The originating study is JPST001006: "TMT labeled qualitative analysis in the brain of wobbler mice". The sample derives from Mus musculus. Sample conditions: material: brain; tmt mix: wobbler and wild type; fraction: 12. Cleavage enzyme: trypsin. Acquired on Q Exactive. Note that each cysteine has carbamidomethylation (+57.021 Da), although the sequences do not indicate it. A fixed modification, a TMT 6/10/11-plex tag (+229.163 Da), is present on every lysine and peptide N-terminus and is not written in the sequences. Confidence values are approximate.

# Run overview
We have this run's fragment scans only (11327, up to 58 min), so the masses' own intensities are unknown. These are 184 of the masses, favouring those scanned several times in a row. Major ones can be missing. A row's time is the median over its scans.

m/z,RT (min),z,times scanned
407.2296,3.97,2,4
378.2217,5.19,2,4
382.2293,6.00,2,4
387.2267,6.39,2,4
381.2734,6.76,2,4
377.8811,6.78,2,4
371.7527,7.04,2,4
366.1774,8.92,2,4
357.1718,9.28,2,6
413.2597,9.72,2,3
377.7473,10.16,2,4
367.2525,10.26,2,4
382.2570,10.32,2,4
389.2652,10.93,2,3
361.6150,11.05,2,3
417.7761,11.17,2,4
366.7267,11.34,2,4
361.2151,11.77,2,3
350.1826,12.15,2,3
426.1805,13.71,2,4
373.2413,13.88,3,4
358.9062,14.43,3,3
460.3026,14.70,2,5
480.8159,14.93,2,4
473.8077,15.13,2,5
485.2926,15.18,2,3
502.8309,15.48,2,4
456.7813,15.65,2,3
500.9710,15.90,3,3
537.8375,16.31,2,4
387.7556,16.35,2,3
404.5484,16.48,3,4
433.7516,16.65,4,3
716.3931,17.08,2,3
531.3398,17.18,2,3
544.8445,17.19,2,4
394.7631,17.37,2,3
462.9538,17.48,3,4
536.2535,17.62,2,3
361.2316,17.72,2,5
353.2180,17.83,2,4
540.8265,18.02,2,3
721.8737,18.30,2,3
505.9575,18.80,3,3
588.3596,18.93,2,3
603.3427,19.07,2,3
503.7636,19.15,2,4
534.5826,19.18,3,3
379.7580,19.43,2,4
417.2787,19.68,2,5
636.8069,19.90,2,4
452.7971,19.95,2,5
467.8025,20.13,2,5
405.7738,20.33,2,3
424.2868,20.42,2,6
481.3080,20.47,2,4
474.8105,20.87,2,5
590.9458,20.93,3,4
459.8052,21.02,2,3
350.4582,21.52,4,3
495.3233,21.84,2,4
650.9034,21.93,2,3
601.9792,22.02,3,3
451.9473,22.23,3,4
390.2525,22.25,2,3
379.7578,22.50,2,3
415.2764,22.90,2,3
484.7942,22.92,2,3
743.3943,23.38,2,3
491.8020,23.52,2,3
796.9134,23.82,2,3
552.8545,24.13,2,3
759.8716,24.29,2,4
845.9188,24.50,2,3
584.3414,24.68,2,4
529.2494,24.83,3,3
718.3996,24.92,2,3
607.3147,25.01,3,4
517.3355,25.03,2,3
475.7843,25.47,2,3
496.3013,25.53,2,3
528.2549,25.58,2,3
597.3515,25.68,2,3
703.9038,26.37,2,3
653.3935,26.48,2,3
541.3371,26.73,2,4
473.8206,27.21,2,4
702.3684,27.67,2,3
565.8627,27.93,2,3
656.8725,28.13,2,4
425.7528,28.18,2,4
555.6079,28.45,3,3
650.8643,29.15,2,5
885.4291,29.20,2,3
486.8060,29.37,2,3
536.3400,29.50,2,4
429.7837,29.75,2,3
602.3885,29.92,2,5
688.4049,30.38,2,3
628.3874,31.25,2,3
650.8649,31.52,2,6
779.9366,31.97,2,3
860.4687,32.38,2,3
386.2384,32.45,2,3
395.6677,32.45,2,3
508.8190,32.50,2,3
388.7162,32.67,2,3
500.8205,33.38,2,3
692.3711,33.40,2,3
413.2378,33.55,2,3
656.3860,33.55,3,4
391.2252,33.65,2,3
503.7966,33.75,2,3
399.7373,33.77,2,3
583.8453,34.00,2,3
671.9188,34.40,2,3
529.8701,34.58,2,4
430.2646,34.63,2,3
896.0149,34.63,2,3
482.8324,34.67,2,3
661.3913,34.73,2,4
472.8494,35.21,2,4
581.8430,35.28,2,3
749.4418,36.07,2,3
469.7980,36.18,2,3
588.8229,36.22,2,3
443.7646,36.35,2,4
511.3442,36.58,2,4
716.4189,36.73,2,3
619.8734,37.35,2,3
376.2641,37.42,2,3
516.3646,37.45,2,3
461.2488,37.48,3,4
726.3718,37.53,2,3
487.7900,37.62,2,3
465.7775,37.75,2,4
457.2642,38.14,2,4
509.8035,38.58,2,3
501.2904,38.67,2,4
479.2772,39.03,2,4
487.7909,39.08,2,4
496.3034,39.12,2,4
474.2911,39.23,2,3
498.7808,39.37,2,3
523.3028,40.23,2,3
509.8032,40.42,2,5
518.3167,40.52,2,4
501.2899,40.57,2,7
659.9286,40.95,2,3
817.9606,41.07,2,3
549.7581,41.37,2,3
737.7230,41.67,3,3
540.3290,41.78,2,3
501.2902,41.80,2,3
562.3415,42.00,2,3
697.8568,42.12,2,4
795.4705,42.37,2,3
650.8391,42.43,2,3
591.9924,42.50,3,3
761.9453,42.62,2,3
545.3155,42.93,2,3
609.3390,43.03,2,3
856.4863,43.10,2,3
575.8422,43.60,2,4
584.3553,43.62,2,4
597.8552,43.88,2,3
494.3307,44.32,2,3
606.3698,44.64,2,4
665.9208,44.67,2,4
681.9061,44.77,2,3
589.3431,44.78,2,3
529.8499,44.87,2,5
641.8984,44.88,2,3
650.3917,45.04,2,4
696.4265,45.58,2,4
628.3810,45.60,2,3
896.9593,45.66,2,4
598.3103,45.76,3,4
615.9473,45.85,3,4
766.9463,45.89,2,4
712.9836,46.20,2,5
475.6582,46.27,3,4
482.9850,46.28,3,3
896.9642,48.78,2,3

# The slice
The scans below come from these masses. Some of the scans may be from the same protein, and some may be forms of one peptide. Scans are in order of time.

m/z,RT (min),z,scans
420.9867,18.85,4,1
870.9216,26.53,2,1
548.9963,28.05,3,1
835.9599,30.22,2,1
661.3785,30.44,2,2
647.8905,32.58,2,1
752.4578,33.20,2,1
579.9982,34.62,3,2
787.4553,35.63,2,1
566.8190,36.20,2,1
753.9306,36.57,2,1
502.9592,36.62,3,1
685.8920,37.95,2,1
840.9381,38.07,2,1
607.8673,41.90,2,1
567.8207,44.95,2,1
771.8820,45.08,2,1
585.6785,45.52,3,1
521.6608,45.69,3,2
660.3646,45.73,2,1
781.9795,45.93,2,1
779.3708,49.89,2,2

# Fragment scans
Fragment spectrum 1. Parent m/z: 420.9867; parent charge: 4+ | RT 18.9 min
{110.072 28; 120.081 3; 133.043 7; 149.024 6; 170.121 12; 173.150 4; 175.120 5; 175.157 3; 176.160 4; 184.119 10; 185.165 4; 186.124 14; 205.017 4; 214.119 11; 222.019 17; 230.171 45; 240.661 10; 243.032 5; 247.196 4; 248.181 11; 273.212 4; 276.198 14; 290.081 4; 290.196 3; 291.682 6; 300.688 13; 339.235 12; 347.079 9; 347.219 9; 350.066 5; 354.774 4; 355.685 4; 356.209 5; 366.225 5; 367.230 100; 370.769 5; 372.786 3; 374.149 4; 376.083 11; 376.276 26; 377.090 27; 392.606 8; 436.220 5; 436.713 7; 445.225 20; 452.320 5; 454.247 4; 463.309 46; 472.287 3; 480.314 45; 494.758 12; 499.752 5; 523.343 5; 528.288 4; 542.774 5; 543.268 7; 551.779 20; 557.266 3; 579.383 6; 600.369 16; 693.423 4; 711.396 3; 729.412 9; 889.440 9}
Interpreted peaks: y1 +K = 376.28; y2 +S = 463.31; y3 +H = 600.37; y3^2 = 300.69; y4 +E = 729.41; y5 +C = 889.44; y5^2 = 445.23; y6^2 +V = 494.76; y7^2 +N = 551.78; b1 +H = 367.23; b1^2 = 184.12; b2 +L = 480.31; b2^2 = 240.66; b3 +V = 579.38; b3^2 = 290.20; b4 +N = 693.42; b4^2 = 347.22; y3-18^2 = 291.68; y4-18 = 711.40; y5-18^2 = 436.22; y5-17^2 = 436.71; y7-18^2 = 542.77; y7-17^2 = 543.27; a1 = 339.24; a2 = 452.32; internal VN-28 = 186.12; internal VN = 214.12; internal CE = 290.08; internal NVC = 374.15; imm. H = 110.07; imm. C(cam) = 133.04; tag ion = 230.17
Top hit: HLVNVCEHSK - 99%
Protein: Oligophrenin-1 (Ophn1, Q99J31)

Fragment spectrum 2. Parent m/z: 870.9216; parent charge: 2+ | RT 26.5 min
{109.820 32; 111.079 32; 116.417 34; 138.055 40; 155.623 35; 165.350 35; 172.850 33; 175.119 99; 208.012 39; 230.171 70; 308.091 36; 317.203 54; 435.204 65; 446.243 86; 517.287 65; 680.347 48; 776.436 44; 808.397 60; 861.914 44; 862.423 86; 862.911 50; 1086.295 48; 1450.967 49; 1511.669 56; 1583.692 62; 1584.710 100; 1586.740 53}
Interpreted peaks: y1 +R = 175.12; y3 +ME = 435.20; b1 +S = 317.20; b2 +E = 446.24; b3 +A = 517.29; b4 +Y = 680.35; b5 +Q = 808.40; precursor-18^2 = 861.91; precursor-17^2 = 862.42; tag ion = 230.17
Top hit: SEAYQQQIEMER - 99%
Protein: Dystonin (Dst, Q91ZU6)

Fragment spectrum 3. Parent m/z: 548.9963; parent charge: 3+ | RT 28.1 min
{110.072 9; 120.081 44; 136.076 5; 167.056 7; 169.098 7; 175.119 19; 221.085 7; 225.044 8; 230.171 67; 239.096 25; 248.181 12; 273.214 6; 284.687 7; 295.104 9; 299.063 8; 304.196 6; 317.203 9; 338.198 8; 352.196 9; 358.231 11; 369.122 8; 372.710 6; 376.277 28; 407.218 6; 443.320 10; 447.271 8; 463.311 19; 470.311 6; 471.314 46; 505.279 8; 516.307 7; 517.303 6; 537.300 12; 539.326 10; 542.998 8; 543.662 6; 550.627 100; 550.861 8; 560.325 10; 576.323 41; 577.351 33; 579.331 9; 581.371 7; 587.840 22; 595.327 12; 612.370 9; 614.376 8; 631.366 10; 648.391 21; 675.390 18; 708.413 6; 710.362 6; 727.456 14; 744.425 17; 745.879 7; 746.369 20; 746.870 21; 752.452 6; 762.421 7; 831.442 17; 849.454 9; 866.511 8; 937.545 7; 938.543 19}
Interpreted peaks: y1 +R = 175.12; y8^2 = 447.27; y11^2 +PPS = 587.84; b2 +AG = 358.23; b3 +L = 471.31; b6 +PPS = 752.45; y5-17 = 595.33; y6-17 = 708.41; y11-17^2 = 579.33; a1 = 273.21; a3 = 443.32; precursor-18^3 = 543.00; tag ion = 230.17
Top hit: AGLPPSPALPRPSR - 90%
Protein: Synaptopodin (Synpo, Q8CC35)

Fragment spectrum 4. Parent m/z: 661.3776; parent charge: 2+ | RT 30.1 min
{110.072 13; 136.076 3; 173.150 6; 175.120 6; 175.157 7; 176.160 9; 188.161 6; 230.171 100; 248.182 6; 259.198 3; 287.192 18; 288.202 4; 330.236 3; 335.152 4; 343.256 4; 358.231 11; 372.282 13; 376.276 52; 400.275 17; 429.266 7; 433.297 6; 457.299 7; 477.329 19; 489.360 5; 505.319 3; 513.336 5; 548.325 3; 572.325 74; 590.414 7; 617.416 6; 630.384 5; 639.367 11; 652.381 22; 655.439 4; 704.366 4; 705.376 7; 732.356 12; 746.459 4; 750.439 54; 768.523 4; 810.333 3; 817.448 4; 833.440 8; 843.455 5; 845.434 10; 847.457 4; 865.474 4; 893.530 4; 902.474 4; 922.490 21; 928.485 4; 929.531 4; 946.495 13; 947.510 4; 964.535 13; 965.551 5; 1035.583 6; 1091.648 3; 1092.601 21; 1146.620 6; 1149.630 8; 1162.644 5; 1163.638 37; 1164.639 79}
Interpreted peaks: y1 +K = 376.28; y2 +T = 477.33; y3 +L = 590.41; y4 +C = 750.44; y5 +D = 865.47; y6 +G = 922.49; y7 +L = 1035.58; b1 +G = 287.19; b2 +L = 400.28; b3 +G = 457.30; b4 +D = 572.33; b5 +C = 732.36; b6 +L = 845.43; b7 +T = 946.50; y5-18 = 847.46; b7-18 = 928.49; a1 = 259.20; a2 = 372.28; a5 = 704.37; a6 = 817.45; precursor-18^2 = 652.38; tag ion = 230.17
Top hit: GLGDCLTK - 99%
Protein: ADP/ATP translocase 1 (Slc25a4, P48962)

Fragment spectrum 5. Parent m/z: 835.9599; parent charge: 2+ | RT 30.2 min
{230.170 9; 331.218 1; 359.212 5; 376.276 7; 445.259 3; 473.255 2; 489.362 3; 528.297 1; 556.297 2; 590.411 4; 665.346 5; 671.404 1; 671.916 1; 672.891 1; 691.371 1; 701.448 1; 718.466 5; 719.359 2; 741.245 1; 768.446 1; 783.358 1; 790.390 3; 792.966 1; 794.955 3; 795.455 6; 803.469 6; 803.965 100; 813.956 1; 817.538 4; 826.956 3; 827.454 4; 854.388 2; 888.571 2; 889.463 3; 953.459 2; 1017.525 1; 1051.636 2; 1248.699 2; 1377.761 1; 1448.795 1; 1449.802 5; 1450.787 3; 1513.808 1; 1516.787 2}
Interpreted peaks: y1 +K = 376.28; y2 +L = 489.36; y3 +T = 590.41; y4 +Q = 718.47; y5 +V = 817.54; y6 +A = 888.57; y7 +Y = 1051.64; b1 +E = 359.21; b2 +N = 473.26; b4 +M[Oxidation]Y = 783.36; b5 +A = 854.39; b6 +V = 953.46; b4-64 = 719.36; b5-64 = 790.39; b6-64 = 889.46; b7-64 = 1017.53; a1 = 331.22; a2 = 445.26; precursor-64^2 = 803.97; precursor-18^2 = 826.96; precursor-17^2 = 827.45; tag ion = 230.17
Top hit: ENM[Oxidation]YAVQTLK - 99%
Protein: Epsin-1 (Epn1, Q80VP1)

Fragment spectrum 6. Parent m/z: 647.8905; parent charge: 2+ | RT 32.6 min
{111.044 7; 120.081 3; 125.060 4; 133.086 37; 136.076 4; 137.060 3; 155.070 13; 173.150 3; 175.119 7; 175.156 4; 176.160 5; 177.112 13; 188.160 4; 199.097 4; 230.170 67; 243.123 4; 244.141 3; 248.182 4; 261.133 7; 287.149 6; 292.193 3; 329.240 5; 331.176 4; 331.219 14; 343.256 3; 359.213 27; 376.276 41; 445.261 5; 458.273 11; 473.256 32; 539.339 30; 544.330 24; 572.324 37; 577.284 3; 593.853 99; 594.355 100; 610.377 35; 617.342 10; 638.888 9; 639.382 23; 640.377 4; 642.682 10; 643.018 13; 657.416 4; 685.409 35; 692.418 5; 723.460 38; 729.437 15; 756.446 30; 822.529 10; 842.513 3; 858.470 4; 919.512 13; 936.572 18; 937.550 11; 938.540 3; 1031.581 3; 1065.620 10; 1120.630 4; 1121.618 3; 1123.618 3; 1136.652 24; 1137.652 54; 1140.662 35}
Interpreted peaks: y1 +K = 376.28; y2 +Y = 539.34; y3 +A = 610.38; y4 +L = 723.46; y5 +V = 822.53; y6 +N = 936.57; b1 +E = 359.21; b2 +N = 473.26; b3 +V = 572.32; b4 +L = 685.41; b5 +A = 756.45; b6 +Y = 919.51; a1 = 331.22; a2 = 445.26; a3 = 544.33; a4 = 657.42; precursor-18^2 = 638.89; precursor-17^2 = 639.38; imm. Y = 136.08; tag ion = 230.17
Top hit: ENVLAYK - 99%
Protein: Ubiquitin carboxyl-terminal hydrolase 46 (Usp46, P62069)

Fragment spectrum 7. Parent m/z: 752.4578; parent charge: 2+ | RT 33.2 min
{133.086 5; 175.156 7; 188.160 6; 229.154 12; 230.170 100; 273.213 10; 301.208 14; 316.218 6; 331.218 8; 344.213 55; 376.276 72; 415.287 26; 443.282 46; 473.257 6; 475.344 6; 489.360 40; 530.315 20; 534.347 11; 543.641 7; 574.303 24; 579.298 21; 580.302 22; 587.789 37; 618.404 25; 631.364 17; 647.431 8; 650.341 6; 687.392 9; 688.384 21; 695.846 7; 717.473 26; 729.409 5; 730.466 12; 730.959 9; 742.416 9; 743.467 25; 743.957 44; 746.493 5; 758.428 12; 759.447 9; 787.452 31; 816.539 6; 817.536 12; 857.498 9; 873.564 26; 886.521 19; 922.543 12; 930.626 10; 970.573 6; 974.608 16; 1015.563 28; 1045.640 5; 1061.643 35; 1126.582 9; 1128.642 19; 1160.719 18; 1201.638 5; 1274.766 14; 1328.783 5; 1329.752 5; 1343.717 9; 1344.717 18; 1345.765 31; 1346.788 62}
Interpreted peaks: y1 +K = 376.28; y2 +L = 489.36; y3 +E = 618.40; y4 +V = 717.47; y5 +V = 816.54; y6 +G = 873.56; y7 +T = 974.61; y8 +S = 1061.64; y9 +V = 1160.72; b1 +N = 344.21; b2 +V = 443.28; b3 +S = 530.32; b4 +T = 631.36; b5 +G = 688.38; b6 +V = 787.45; b7 +V = 886.52; b8 +E = 1015.56; b9 +L = 1128.64; a1 = 316.22; a2 = 415.29; tag ion = 230.17
Top hit: NVSTGVVELK - 99%
Protein: Synaptotagmin-12 (Syt12, Q920N7)

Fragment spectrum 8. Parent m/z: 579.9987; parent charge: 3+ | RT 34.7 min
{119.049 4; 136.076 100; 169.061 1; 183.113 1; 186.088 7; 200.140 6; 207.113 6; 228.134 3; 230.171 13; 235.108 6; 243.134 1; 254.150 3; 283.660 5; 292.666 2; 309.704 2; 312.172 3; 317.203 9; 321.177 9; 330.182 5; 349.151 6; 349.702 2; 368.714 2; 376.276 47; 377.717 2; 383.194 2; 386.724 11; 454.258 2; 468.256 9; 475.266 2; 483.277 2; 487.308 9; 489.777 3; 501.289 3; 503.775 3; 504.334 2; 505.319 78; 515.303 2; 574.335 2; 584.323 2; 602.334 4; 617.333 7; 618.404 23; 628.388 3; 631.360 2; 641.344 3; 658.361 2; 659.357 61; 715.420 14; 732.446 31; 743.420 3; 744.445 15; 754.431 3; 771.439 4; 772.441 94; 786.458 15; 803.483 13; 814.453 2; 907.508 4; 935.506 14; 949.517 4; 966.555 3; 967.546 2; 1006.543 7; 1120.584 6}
Interpreted peaks: y1 +K = 376.28; y2 +E = 505.32; y3 +L = 618.40; y3^2 = 309.70; y4 +N = 732.45; y5 +A = 803.48; y6 +Y = 966.56; b1 +S = 317.20; b3 +PS = 501.29; b4 +T = 602.33; b5 +G = 659.36; b6 +L = 772.44; b7 +Y = 935.51; b8 +A = 1006.54; b9 +N = 1120.58; y2-18 = 487.31; y4-17 = 715.42; y5-17 = 786.46; y6-17 = 949.52; y6-17^2 = 475.27; b3-18 = 483.28; b4-18 = 584.32; b5-18 = 641.34; b6-18 = 754.43; a5 = 631.36; a6 = 744.45; a7 = 907.51; internal AN = 186.09; internal NL-28 = 200.14; internal YA-28 = 207.11; internal NL = 228.13; internal YA = 235.11; internal LE = 243.13; internal YAN = 349.15; imm. Y = 136.08; tag ion = 230.17
Top hit: SPSTGLYANLEK - 99%
Protein: NAD-dependent protein deacetylase sirtuin-2 (Sirt2, Q8VDQ8)

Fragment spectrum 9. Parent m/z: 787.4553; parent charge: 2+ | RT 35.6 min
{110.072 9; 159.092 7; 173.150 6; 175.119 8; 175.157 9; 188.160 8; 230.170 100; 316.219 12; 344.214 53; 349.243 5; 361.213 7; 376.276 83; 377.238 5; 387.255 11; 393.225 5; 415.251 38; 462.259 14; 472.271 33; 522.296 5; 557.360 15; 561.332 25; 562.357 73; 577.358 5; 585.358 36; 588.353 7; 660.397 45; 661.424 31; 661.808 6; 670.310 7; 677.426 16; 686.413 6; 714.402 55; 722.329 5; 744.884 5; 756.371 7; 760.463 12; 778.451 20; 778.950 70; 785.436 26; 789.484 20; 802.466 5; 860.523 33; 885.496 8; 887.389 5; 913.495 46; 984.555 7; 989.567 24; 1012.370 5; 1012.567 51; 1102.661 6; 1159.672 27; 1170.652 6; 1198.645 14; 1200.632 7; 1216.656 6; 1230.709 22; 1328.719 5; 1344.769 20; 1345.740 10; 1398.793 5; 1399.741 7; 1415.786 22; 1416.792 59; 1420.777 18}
Interpreted peaks: y1 +K = 376.28; y2 +W = 562.36; y3 +V = 661.42; y4 +Q = 789.48; y5 +A = 860.52; y6 +E = 989.57; y7 +I = 1102.66; y8 +G = 1159.67; y9 +A = 1230.71; b1 +N = 344.21; b2 +A = 415.25; b3 +G = 472.27; b4 +I = 585.36; b5 +E = 714.40; b6 +A = 785.44; b7 +Q = 913.50; b8 +V = 1012.57; b9 +W = 1198.65; a1 = 316.22; a2 = 387.26; a4 = 557.36; a7 = 885.50; a9 = 1170.65; precursor-18^2 = 778.45; precursor-17^2 = 778.95; imm. W = 159.09; tag ion = 230.17
Top hit: NAGIEAQVWK - 99%
Protein: Synaptopodin (Synpo, Q8CC35)

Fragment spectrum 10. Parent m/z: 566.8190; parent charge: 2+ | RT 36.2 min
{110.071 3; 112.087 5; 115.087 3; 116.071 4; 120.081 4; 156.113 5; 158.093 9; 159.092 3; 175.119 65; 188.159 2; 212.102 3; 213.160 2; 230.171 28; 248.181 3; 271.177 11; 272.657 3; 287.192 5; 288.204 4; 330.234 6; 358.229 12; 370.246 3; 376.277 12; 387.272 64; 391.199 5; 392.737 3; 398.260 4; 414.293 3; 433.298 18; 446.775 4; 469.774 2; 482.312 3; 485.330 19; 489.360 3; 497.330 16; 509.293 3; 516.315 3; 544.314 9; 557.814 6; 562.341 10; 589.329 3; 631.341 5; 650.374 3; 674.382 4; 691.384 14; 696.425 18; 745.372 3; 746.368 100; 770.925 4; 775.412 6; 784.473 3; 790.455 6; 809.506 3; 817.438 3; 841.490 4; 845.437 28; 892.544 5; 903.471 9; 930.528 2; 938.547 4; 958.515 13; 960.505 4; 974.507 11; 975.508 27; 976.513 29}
Interpreted peaks: y1 +R = 175.12; y2 +L = 288.20; y3 +V = 387.27; y5 +SN[Deamidated] = 589.33; y6 +W = 775.41; b1 +G = 287.19; b2 +A = 358.23; b3 +W = 544.31; b4 +S = 631.34; b5 +N[Deamidated] = 746.37; b6 +V = 845.44; b7 +L = 958.52; y1-17 = 158.09; y2-17 = 271.18; y3-17 = 370.25; a2 = 330.23; a3 = 516.32; a6 = 817.44; a7 = 930.53; precursor-18^2 = 557.81; internal VL = 213.16; imm. R-17 = 112.09; imm. W = 159.09; tag ion = 230.17
Top hit: GAWSN[Deamidated]VLR - 99%
Protein: ADP/ATP translocase 1 (Slc25a4, P48962) (or a close relative)

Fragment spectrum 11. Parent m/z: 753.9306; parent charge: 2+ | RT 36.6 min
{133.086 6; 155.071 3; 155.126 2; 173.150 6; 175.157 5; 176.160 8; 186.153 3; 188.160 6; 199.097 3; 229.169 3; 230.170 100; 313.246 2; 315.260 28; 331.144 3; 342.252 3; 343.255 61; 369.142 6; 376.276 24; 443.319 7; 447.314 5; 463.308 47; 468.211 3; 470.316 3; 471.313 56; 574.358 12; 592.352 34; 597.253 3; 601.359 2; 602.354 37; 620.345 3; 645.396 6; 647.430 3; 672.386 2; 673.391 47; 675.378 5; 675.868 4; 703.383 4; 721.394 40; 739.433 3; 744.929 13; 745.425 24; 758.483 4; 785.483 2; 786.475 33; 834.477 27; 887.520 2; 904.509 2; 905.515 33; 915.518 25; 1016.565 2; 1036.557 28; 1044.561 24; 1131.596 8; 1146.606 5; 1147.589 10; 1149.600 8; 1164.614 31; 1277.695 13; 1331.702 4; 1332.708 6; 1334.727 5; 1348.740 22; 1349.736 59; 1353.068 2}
Interpreted peaks: y1 +K = 376.28; y2 +S = 463.31; y3 +E = 592.35; y4 +E = 721.39; y5 +I = 834.48; y6 +A = 905.52; y7 +M = 1036.56; y8 +Q = 1164.61; b1 +L = 343.26; b2 +Q = 471.31; b3 +M = 602.35; b4 +A = 673.39; b5 +I = 786.48; b6 +E = 915.52; b7 +E = 1044.56; b8 +S = 1131.60; y4-18 = 703.38; y8-18 = 1146.61; y8-17 = 1147.59; a1 = 315.26; a2 = 443.32; a3 = 574.36; a4 = 645.40; a5 = 758.48; a6 = 887.52; a7 = 1016.57; precursor-18^2 = 744.93; precursor-17^2 = 745.43; internal QMA = 331.14; tag ion = 230.17
Top hit: LQMAIEESK - 99%
Protein: Epsin-1 (Epn1, Q80VP1)

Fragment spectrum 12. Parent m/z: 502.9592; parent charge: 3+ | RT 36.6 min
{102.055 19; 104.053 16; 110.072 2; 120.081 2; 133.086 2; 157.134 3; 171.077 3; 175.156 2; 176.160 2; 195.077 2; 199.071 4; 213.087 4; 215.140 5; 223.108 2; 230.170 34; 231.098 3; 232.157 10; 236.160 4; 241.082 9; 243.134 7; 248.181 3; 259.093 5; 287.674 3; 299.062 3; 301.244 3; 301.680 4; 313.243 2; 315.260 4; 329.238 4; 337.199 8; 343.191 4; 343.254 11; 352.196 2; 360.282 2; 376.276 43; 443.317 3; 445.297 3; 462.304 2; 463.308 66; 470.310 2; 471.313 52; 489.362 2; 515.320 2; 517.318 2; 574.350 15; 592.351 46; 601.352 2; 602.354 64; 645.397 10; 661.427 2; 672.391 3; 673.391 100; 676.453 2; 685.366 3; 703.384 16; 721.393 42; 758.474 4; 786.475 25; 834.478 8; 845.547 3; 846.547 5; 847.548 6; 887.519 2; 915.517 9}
Same neutral mass as scan 11, at another charge and at about the same time. The peaks in common include scan 11's b4, b5, b6, y1, y2, y3, y4 and y5.
Interpreted peaks: y1 +K = 376.28; y2 +S = 463.31; y2^2 = 232.16; y3 +E = 592.35; y4 +E = 721.39; y5 +I = 834.48; b1 +L = 343.25; b2 +Q = 471.31; b3 +M = 602.35; b4 +A = 673.39; b5 +I = 786.48; b6 +E = 915.52; y2-18 = 445.30; y3-18^2 = 287.67; y4-18 = 703.38; y4-18^2 = 352.20; a1 = 315.26; a2 = 443.32; a4 = 645.40; a6 = 887.52; internal IE-28 = 215.14; internal EE-28 = 231.10; internal EE-18 = 241.08; internal IE = 243.13; internal EE = 259.09; imm. E = 102.06; imm. M = 104.05; tag ion = 230.17
Top hit: LQMAIEESK - 99%
Protein: Epsin-1 (Epn1, Q80VP1)

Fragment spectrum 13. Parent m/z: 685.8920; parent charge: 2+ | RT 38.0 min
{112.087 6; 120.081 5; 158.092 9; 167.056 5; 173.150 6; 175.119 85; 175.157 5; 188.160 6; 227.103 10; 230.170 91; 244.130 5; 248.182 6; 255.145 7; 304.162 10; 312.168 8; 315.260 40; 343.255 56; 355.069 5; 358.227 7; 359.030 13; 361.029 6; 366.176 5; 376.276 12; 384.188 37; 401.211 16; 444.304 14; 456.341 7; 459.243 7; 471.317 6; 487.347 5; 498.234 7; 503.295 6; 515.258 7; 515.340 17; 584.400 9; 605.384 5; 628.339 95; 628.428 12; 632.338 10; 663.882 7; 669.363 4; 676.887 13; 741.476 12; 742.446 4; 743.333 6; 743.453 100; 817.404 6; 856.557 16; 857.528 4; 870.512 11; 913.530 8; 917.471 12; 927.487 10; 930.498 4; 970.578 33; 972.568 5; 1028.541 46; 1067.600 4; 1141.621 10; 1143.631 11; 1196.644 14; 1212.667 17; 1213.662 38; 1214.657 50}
Interpreted peaks: y1 +R = 175.12; y2 +E = 304.16; y3 +P = 401.21; y4 +N = 515.26; y5 +L = 628.34; y8 +ALD = 927.49; y9 +T = 1028.54; b1 +I = 343.26; b2 +T = 444.30; b3 +A = 515.34; b4 +L = 628.43; b5 +D = 743.45; b7 +LN = 970.58; y1-17 = 158.09; y3-17 = 384.19; y4-17 = 498.23; a1 = 315.26; a3 = 487.35; precursor-18^2 = 676.89; internal PE = 227.10; imm. R-17 = 112.09; tag ion = 230.17
Top hit: ITALDLNPER - 99%
Protein: Autophagy-related protein 16-1 (Atg16l1, Q8C0J2)

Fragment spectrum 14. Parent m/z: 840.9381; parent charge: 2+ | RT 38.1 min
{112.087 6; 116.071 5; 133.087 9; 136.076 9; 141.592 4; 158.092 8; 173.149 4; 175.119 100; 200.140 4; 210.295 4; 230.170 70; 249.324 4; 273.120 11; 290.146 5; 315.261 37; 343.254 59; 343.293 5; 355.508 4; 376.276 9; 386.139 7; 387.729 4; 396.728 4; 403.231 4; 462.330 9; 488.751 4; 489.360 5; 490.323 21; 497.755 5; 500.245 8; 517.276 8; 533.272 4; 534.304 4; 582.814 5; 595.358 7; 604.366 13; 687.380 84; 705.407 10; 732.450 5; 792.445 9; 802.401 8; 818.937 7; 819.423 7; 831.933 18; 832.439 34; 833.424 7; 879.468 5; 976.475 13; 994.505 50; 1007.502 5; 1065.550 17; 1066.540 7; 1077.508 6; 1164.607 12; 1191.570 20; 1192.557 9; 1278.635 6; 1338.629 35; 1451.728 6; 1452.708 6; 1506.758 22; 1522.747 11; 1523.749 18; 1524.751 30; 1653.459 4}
Interpreted peaks: y1 +R = 175.12; y2 +D = 290.15; y3 +L = 403.23; y4 +N = 517.28; y6 +AV = 687.38; y7 +D = 802.40; y9 +SS = 976.48; y10 +T = 1077.51; y11 +N = 1191.57; y12 +F = 1338.63; b1 +L = 343.25; b2 +F = 490.32; b3 +N = 604.37; b4 +T = 705.41; b5 +S = 792.45; b6 +S = 879.47; b7 +D = 994.51; b8 +A = 1065.55; b9 +V = 1164.61; b10 +N = 1278.64; b12 +LD = 1506.76; y1-17 = 158.09; y2-17 = 273.12; y4-17 = 500.25; a1 = 315.26; a2 = 462.33; precursor-18^2 = 831.93; precursor-17^2 = 832.44; imm. R-17 = 112.09; tag ion = 230.17
Top hit: LFNTSSDAVNLDR - 99%
Protein: Ubiquitin carboxyl-terminal hydrolase 46 (Usp46, P62069)

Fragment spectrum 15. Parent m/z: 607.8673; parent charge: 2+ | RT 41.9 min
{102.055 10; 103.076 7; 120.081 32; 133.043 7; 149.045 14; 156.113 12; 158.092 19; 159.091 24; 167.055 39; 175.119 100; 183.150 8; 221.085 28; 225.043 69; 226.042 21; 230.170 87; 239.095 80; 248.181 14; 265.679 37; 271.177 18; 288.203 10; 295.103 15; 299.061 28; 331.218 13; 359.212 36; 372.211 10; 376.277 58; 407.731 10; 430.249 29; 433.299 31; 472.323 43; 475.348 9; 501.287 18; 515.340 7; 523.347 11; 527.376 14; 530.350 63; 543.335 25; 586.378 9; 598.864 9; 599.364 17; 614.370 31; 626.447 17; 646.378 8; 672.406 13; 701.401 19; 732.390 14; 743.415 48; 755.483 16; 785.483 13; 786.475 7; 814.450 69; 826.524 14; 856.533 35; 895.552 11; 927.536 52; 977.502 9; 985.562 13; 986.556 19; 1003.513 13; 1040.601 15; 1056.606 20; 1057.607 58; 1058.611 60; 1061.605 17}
Interpreted peaks: y1 +R = 175.12; y2 +L = 288.20; y4 +AL = 472.32; y6 +AE = 672.41; y7 +I = 785.48; y8 +A = 856.53; b1 +E = 359.21; b2 +A = 430.25; b3 +I = 543.34; b4 +A = 614.37; b5 +E = 743.42; b6 +A = 814.45; b7 +L = 927.54; y1-17 = 158.09; y2-17 = 271.18; a1 = 331.22; a3 = 515.34; a4 = 586.38; precursor-18^2 = 598.86; imm. E = 102.06; tag ion = 230.17
Top hit: EAIAEALLR - 99%
Protein: A-kinase anchor protein SPHKAP (Sphkap, Q6NSW3)

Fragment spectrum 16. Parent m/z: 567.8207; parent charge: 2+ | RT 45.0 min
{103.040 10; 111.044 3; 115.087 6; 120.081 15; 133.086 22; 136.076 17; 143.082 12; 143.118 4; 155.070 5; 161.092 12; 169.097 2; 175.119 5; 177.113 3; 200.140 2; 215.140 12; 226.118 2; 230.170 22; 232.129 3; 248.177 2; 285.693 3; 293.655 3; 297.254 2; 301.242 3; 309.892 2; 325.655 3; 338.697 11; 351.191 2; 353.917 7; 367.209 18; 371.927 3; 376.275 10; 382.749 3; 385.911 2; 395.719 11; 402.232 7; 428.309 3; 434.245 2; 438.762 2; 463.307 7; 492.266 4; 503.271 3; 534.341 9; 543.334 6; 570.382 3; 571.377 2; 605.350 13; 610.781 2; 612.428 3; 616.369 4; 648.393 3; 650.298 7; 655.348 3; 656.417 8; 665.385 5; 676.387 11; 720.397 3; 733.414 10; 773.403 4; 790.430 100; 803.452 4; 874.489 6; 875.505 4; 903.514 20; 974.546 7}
Interpreted peaks: y2 +AA = 161.09; y3 +A = 232.13; y5 +GI = 402.23; b2 +DF = 492.27; b3 +L = 605.35; b4 +A = 676.39; b5 +G = 733.41; b6 +G = 790.43; b7 +I = 903.51; b8 +A = 974.55; y2-18 = 143.08; a4 = 648.39; imm. F = 120.08; tag ion = 230.17
Top hit: DFLAGGIAAA - 99%
Protein: ADP/ATP translocase 1 (Slc25a4, P48962)

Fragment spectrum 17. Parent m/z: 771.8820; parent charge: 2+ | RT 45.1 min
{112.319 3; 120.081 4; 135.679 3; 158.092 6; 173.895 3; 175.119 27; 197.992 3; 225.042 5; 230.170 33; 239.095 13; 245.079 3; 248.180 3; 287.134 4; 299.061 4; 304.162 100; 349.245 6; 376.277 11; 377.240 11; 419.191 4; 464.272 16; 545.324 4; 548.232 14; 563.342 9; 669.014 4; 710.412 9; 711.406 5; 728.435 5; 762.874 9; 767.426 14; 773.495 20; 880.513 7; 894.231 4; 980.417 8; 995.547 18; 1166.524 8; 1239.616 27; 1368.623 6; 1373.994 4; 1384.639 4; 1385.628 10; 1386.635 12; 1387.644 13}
Interpreted peaks: y1 +R = 175.12; y2 +E = 304.16; y3 +D = 419.19; y4 +E = 548.23; y8 = 980.42; y10 +SV = 1166.52; b1 +F = 377.24; b2 +S = 464.27; b3 +V = 563.34; b4 +F = 710.41; b5 +G = 767.43; b6 +I = 880.51; b7 +D = 995.55; b9 +ED = 1239.62; y1-17 = 158.09; y2-17 = 287.13; b3-18 = 545.32; a1 = 349.25; precursor-18^2 = 762.87; internal DE = 245.08; imm. F = 120.08; tag ion = 230.17
Top hit: FSVFGIDEDER - 99%
Protein: Synaptotagmin-12 (Syt12, Q920N7)

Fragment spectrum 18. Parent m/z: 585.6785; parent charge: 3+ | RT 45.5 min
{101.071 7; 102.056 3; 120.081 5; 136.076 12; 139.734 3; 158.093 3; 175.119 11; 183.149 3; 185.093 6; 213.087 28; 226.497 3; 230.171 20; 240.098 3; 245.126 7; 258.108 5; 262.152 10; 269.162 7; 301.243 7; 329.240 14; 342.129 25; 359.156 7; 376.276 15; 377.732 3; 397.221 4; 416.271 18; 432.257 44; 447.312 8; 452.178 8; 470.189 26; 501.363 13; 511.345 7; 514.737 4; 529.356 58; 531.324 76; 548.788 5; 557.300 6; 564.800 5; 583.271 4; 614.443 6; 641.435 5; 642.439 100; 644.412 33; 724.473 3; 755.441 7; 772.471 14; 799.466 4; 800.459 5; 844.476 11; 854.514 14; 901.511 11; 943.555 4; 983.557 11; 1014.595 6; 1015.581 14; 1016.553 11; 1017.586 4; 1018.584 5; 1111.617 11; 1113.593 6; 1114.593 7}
Interpreted peaks: y1 +R = 175.12; y2 +S = 262.15; y4 +GI = 432.26; y5 +V = 531.32; y6 +I = 644.41; y7 +Q = 772.47; y8 +E = 901.51; y10 +PD = 1113.59; y10^2 = 557.30; b1 +V = 329.24; b2 +S = 416.27; b3 +L = 529.36; b4 +L = 642.44; b6 +PD = 854.51; b7 +E = 983.56; b8 +Q = 1111.62; y1-17 = 158.09; y2-17 = 245.13; y7-17 = 755.44; y7-18^2 = 377.73; y10-17^2 = 548.79; b3-18 = 511.35; a1 = 301.24; a3 = 501.36; a4 = 614.44; internal PD-28 = 185.09; internal PD = 213.09; internal EQ-18 = 240.10; internal EQ = 258.11; internal PDE = 342.13; internal PDEQ = 470.19; internal PDEQI = 583.27; imm. Q = 101.07; imm. E = 102.06; tag ion = 230.17; y10 iso1 = 1114.59
Top hit: VSLLPDEQIVGISR - 99%
Protein: Synaptotagmin-12 (Syt12, Q920N7)

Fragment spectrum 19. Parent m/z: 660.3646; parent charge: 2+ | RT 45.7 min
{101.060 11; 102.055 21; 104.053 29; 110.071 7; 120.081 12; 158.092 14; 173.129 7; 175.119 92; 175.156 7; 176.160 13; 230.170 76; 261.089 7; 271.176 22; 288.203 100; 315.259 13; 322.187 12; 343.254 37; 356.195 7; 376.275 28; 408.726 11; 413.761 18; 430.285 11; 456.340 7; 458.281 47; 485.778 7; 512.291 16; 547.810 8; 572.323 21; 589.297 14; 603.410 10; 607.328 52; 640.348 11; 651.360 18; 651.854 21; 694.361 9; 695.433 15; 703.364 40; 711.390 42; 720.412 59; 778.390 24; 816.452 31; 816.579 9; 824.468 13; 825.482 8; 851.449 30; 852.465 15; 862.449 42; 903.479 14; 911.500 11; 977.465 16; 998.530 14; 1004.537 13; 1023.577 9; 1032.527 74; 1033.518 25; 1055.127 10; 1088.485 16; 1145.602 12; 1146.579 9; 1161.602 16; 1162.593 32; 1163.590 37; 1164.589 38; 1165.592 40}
Interpreted peaks: y1 +R = 175.12; y2 +L = 288.20; y7 = 862.45; y8 +D = 977.47; b1 +L = 343.25; b2 +D = 458.28; b3 +N = 572.32; b4 +M = 703.36; b5 +L = 816.45; b6 +S = 903.48; b7 +E = 1032.53; b8 +L = 1145.60; y1-17 = 158.09; y2-17 = 271.18; a1 = 315.26; a2 = 430.29; precursor-18^2 = 651.36; precursor-17^2 = 651.85; imm. E = 102.06; imm. M = 104.05; tag ion = 230.17
Top hit: LDNMLSELR - 99%
Protein: Dystonin (Dst, Q91ZU6)

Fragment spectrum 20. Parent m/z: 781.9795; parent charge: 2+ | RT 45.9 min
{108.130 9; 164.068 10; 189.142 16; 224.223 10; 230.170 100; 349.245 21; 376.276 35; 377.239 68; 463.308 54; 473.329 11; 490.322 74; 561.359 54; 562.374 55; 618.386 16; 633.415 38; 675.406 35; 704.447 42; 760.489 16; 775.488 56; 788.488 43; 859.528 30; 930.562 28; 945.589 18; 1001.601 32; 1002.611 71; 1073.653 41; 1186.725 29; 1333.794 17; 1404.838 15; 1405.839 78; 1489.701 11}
Interpreted peaks: y1 +K = 376.28; y2 +S = 463.31; y3 +V = 562.37; y4 +A = 633.42; y5 +A = 704.45; y6 +A = 775.49; y8 +GI = 945.59; y9 +G = 1002.61; y10 +A = 1073.65; y11 +L = 1186.73; b1 +F = 377.24; b2 +L = 490.32; b3 +A = 561.36; b4 +G = 618.39; b5 +G = 675.41; b6 +I = 788.49; b7 +A = 859.53; b8 +A = 930.56; b9 +A = 1001.60; a1 = 349.25; a6 = 760.49; tag ion = 230.17
Top hit: FLAGGIAAAVSK - 99%
Protein: ADP/ATP translocase 1 (Slc25a4, P48962)

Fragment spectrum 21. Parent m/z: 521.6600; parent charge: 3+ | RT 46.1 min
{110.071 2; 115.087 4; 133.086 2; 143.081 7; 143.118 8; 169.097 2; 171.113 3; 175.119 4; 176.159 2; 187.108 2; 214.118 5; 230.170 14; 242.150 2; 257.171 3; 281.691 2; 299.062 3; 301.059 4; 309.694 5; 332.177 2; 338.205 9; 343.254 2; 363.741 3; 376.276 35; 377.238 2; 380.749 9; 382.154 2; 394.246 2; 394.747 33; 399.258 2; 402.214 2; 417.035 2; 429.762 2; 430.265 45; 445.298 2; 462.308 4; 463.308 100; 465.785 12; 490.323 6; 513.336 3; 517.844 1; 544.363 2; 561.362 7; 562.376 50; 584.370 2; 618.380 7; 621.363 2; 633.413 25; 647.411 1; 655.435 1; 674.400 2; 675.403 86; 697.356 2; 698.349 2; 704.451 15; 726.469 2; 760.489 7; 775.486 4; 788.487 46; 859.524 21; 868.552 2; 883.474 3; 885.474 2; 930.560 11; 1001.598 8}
The same neutral mass as scan 20, in a different charge state and at about the same time. Shared peaks include that scan's b8, b9, y1, y2, y3, y4, y5 and y6.
Interpreted peaks: y1 +K = 376.28; y2 +S = 463.31; y3 +V = 562.38; y3^2 = 281.69; y4 +A = 633.41; y5 +A = 704.45; y6 +A = 775.49; b1 +F = 377.24; b2 +L = 490.32; b3 +A = 561.36; b4 +G = 618.38; b5 +G = 675.40; b6 +I = 788.49; b7 +A = 859.52; b8 +A = 930.56; b9 +A = 1001.60; y2-18 = 445.30; y3-18 = 544.36; a5 = 647.41; a6 = 760.49; internal AA-28 = 115.09; internal AA = 143.08; internal GI-28 = 143.12; internal VS-18 = 169.10; internal GI = 171.11; internal VS = 187.11; internal AAA = 214.12; internal LAG = 242.15; tag ion = 230.17
Top hit: FLAGGIAAAVSK - 99%
Protein: ADP/ATP translocase 1 (Slc25a4, P48962)

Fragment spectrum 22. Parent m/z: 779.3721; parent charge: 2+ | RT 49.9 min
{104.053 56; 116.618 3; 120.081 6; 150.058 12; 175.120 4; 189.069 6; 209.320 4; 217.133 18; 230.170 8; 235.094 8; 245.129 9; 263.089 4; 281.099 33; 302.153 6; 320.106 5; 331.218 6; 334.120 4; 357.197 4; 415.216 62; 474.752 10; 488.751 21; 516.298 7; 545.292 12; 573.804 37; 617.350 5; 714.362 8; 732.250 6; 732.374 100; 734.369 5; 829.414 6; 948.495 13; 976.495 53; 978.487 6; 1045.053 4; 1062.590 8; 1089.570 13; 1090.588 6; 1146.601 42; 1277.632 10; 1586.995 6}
Interpreted peaks: y1 +M = 150.06; y2 +M = 281.10; b1 +T = 331.22; b3 +GQ = 516.30; b4 +T = 617.35; b5 +D = 732.37; b7 +PF = 976.50; b8 +L = 1089.57; b9 +G = 1146.60; b10 +M = 1277.63; y2-18 = 263.09; b5-18 = 714.36; a7 = 948.50; internal GM = 189.07; internal PF-28 = 217.13; internal PF = 245.13; internal LGM = 302.15; imm. M = 104.05; imm. F = 120.08; tag ion = 230.17
Top hit: TGQTDPFLGMMM - 99%
Protein: NAD-dependent protein deacetylase sirtuin-2 (Sirt2, Q8VDQ8)

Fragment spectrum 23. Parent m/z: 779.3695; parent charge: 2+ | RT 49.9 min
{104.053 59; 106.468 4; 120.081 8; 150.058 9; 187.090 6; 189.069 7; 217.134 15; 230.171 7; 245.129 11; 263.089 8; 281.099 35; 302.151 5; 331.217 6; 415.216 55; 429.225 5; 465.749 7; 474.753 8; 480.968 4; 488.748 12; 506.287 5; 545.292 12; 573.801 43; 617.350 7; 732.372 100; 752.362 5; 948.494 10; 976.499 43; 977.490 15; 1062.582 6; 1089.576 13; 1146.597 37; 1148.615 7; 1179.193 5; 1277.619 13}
The same precursor as scan 22 and at about the same time. Recurring here: that scan's b1, b4, b5, b7, b8, b9, y1 and y2.
Interpreted peaks: y1 +M = 150.06; y2 +M = 281.10; b1 +T = 331.22; b4 +GQT = 617.35; b5 +D = 732.37; b7 +PF = 976.50; b8 +L = 1089.58; b9 +G = 1146.60; y2-18 = 263.09; a7 = 948.49; internal GM = 189.07; internal PF-28 = 217.13; internal PF = 245.13; internal LGM = 302.15; imm. M = 104.05; imm. F = 120.08; tag ion = 230.17
Top hit: TGQTDPFLGMMM - 99%
Protein: NAD-dependent protein deacetylase sirtuin-2 (Sirt2, Q8VDQ8)

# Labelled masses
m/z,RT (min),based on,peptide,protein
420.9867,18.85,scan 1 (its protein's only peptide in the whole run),HLVNVCEHSK,Ophn1 (rests on one peptide)
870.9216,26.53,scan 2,SEAYQQQIEMER,Dst
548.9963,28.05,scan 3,AGLPPSPALPRPSR,Synpo
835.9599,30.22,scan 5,ENM[Oxidation]YAVQTLK,Epn1
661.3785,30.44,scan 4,GLGDCLTK,Slc25a4
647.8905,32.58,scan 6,ENVLAYK,Usp46
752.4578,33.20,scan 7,NVSTGVVELK,Syt12
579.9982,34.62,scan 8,SPSTGLYANLEK,Sirt2
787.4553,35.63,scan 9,NAGIEAQVWK,Synpo
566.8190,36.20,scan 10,GAWSN[Deamidated]VLR,Slc25a4 (or a close relative)
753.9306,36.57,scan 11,LQMAIEESK,Epn1
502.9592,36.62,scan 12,LQMAIEESK,Epn1
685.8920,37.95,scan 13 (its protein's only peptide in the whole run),ITALDLNPER,Atg16l1 (rests on one peptide)
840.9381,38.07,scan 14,LFNTSSDAVNLDR,Usp46
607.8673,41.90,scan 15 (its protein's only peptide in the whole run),EAIAEALLR,Sphkap (rests on one peptide)
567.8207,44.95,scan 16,DFLAGGIAAA,Slc25a4
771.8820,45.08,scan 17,FSVFGIDEDER,Syt12
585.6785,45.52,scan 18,VSLLPDEQIVGISR,Syt12
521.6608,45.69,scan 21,FLAGGIAAAVSK,Slc25a4
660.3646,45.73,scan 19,LDNMLSELR,Dst
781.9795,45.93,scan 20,FLAGGIAAAVSK,Slc25a4
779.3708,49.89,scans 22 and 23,TGQTDPFLGMMM,Sirt2

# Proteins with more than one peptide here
- Scans 2 and 19: 2 peptides of Dystonin (Dst, Q91ZU6). These scans cover residues 6137-6148 and 6606-6614 of its 7393 residues.
- Scans 3 and 9: 2 peptides of Synaptopodin (Synpo, Q8CC35). These scans cover residues 849-862 and 914-923 of its 929 residues.
- Scans 4, 10, 16, 20 and 21: 4 peptides of ADP/ATP translocase 1 (Slc25a4, P48962). These scans cover residues 11-23, 156-163 and 273-280 of its 298 residues. 1 of the peptides could also come from a close relative.
- Scans 5, 11 and 12: 2 peptides of Epsin-1 (Epn1, Q80VP1). These scans cover residues 98-107 and 238-246 of its 575 residues.
- Scans 6 and 14: 2 peptides of Ubiquitin carboxyl-terminal hydrolase 46 (Usp46, P62069). These scans cover residues 61-67 and 282-294 of its 366 residues.
- Scans 7, 17 and 18: 3 peptides of Synaptotagmin-12 (Syt12, Q920N7). These scans cover residues 194-207 and 237-257 of its 421 residues.
- Scans 8, 22 and 23: 2 peptides of NAD-dependent protein deacetylase sirtuin-2 (Sirt2, Q8VDQ8). These scans cover residues 98-109 and 290-301 of its 389 residues.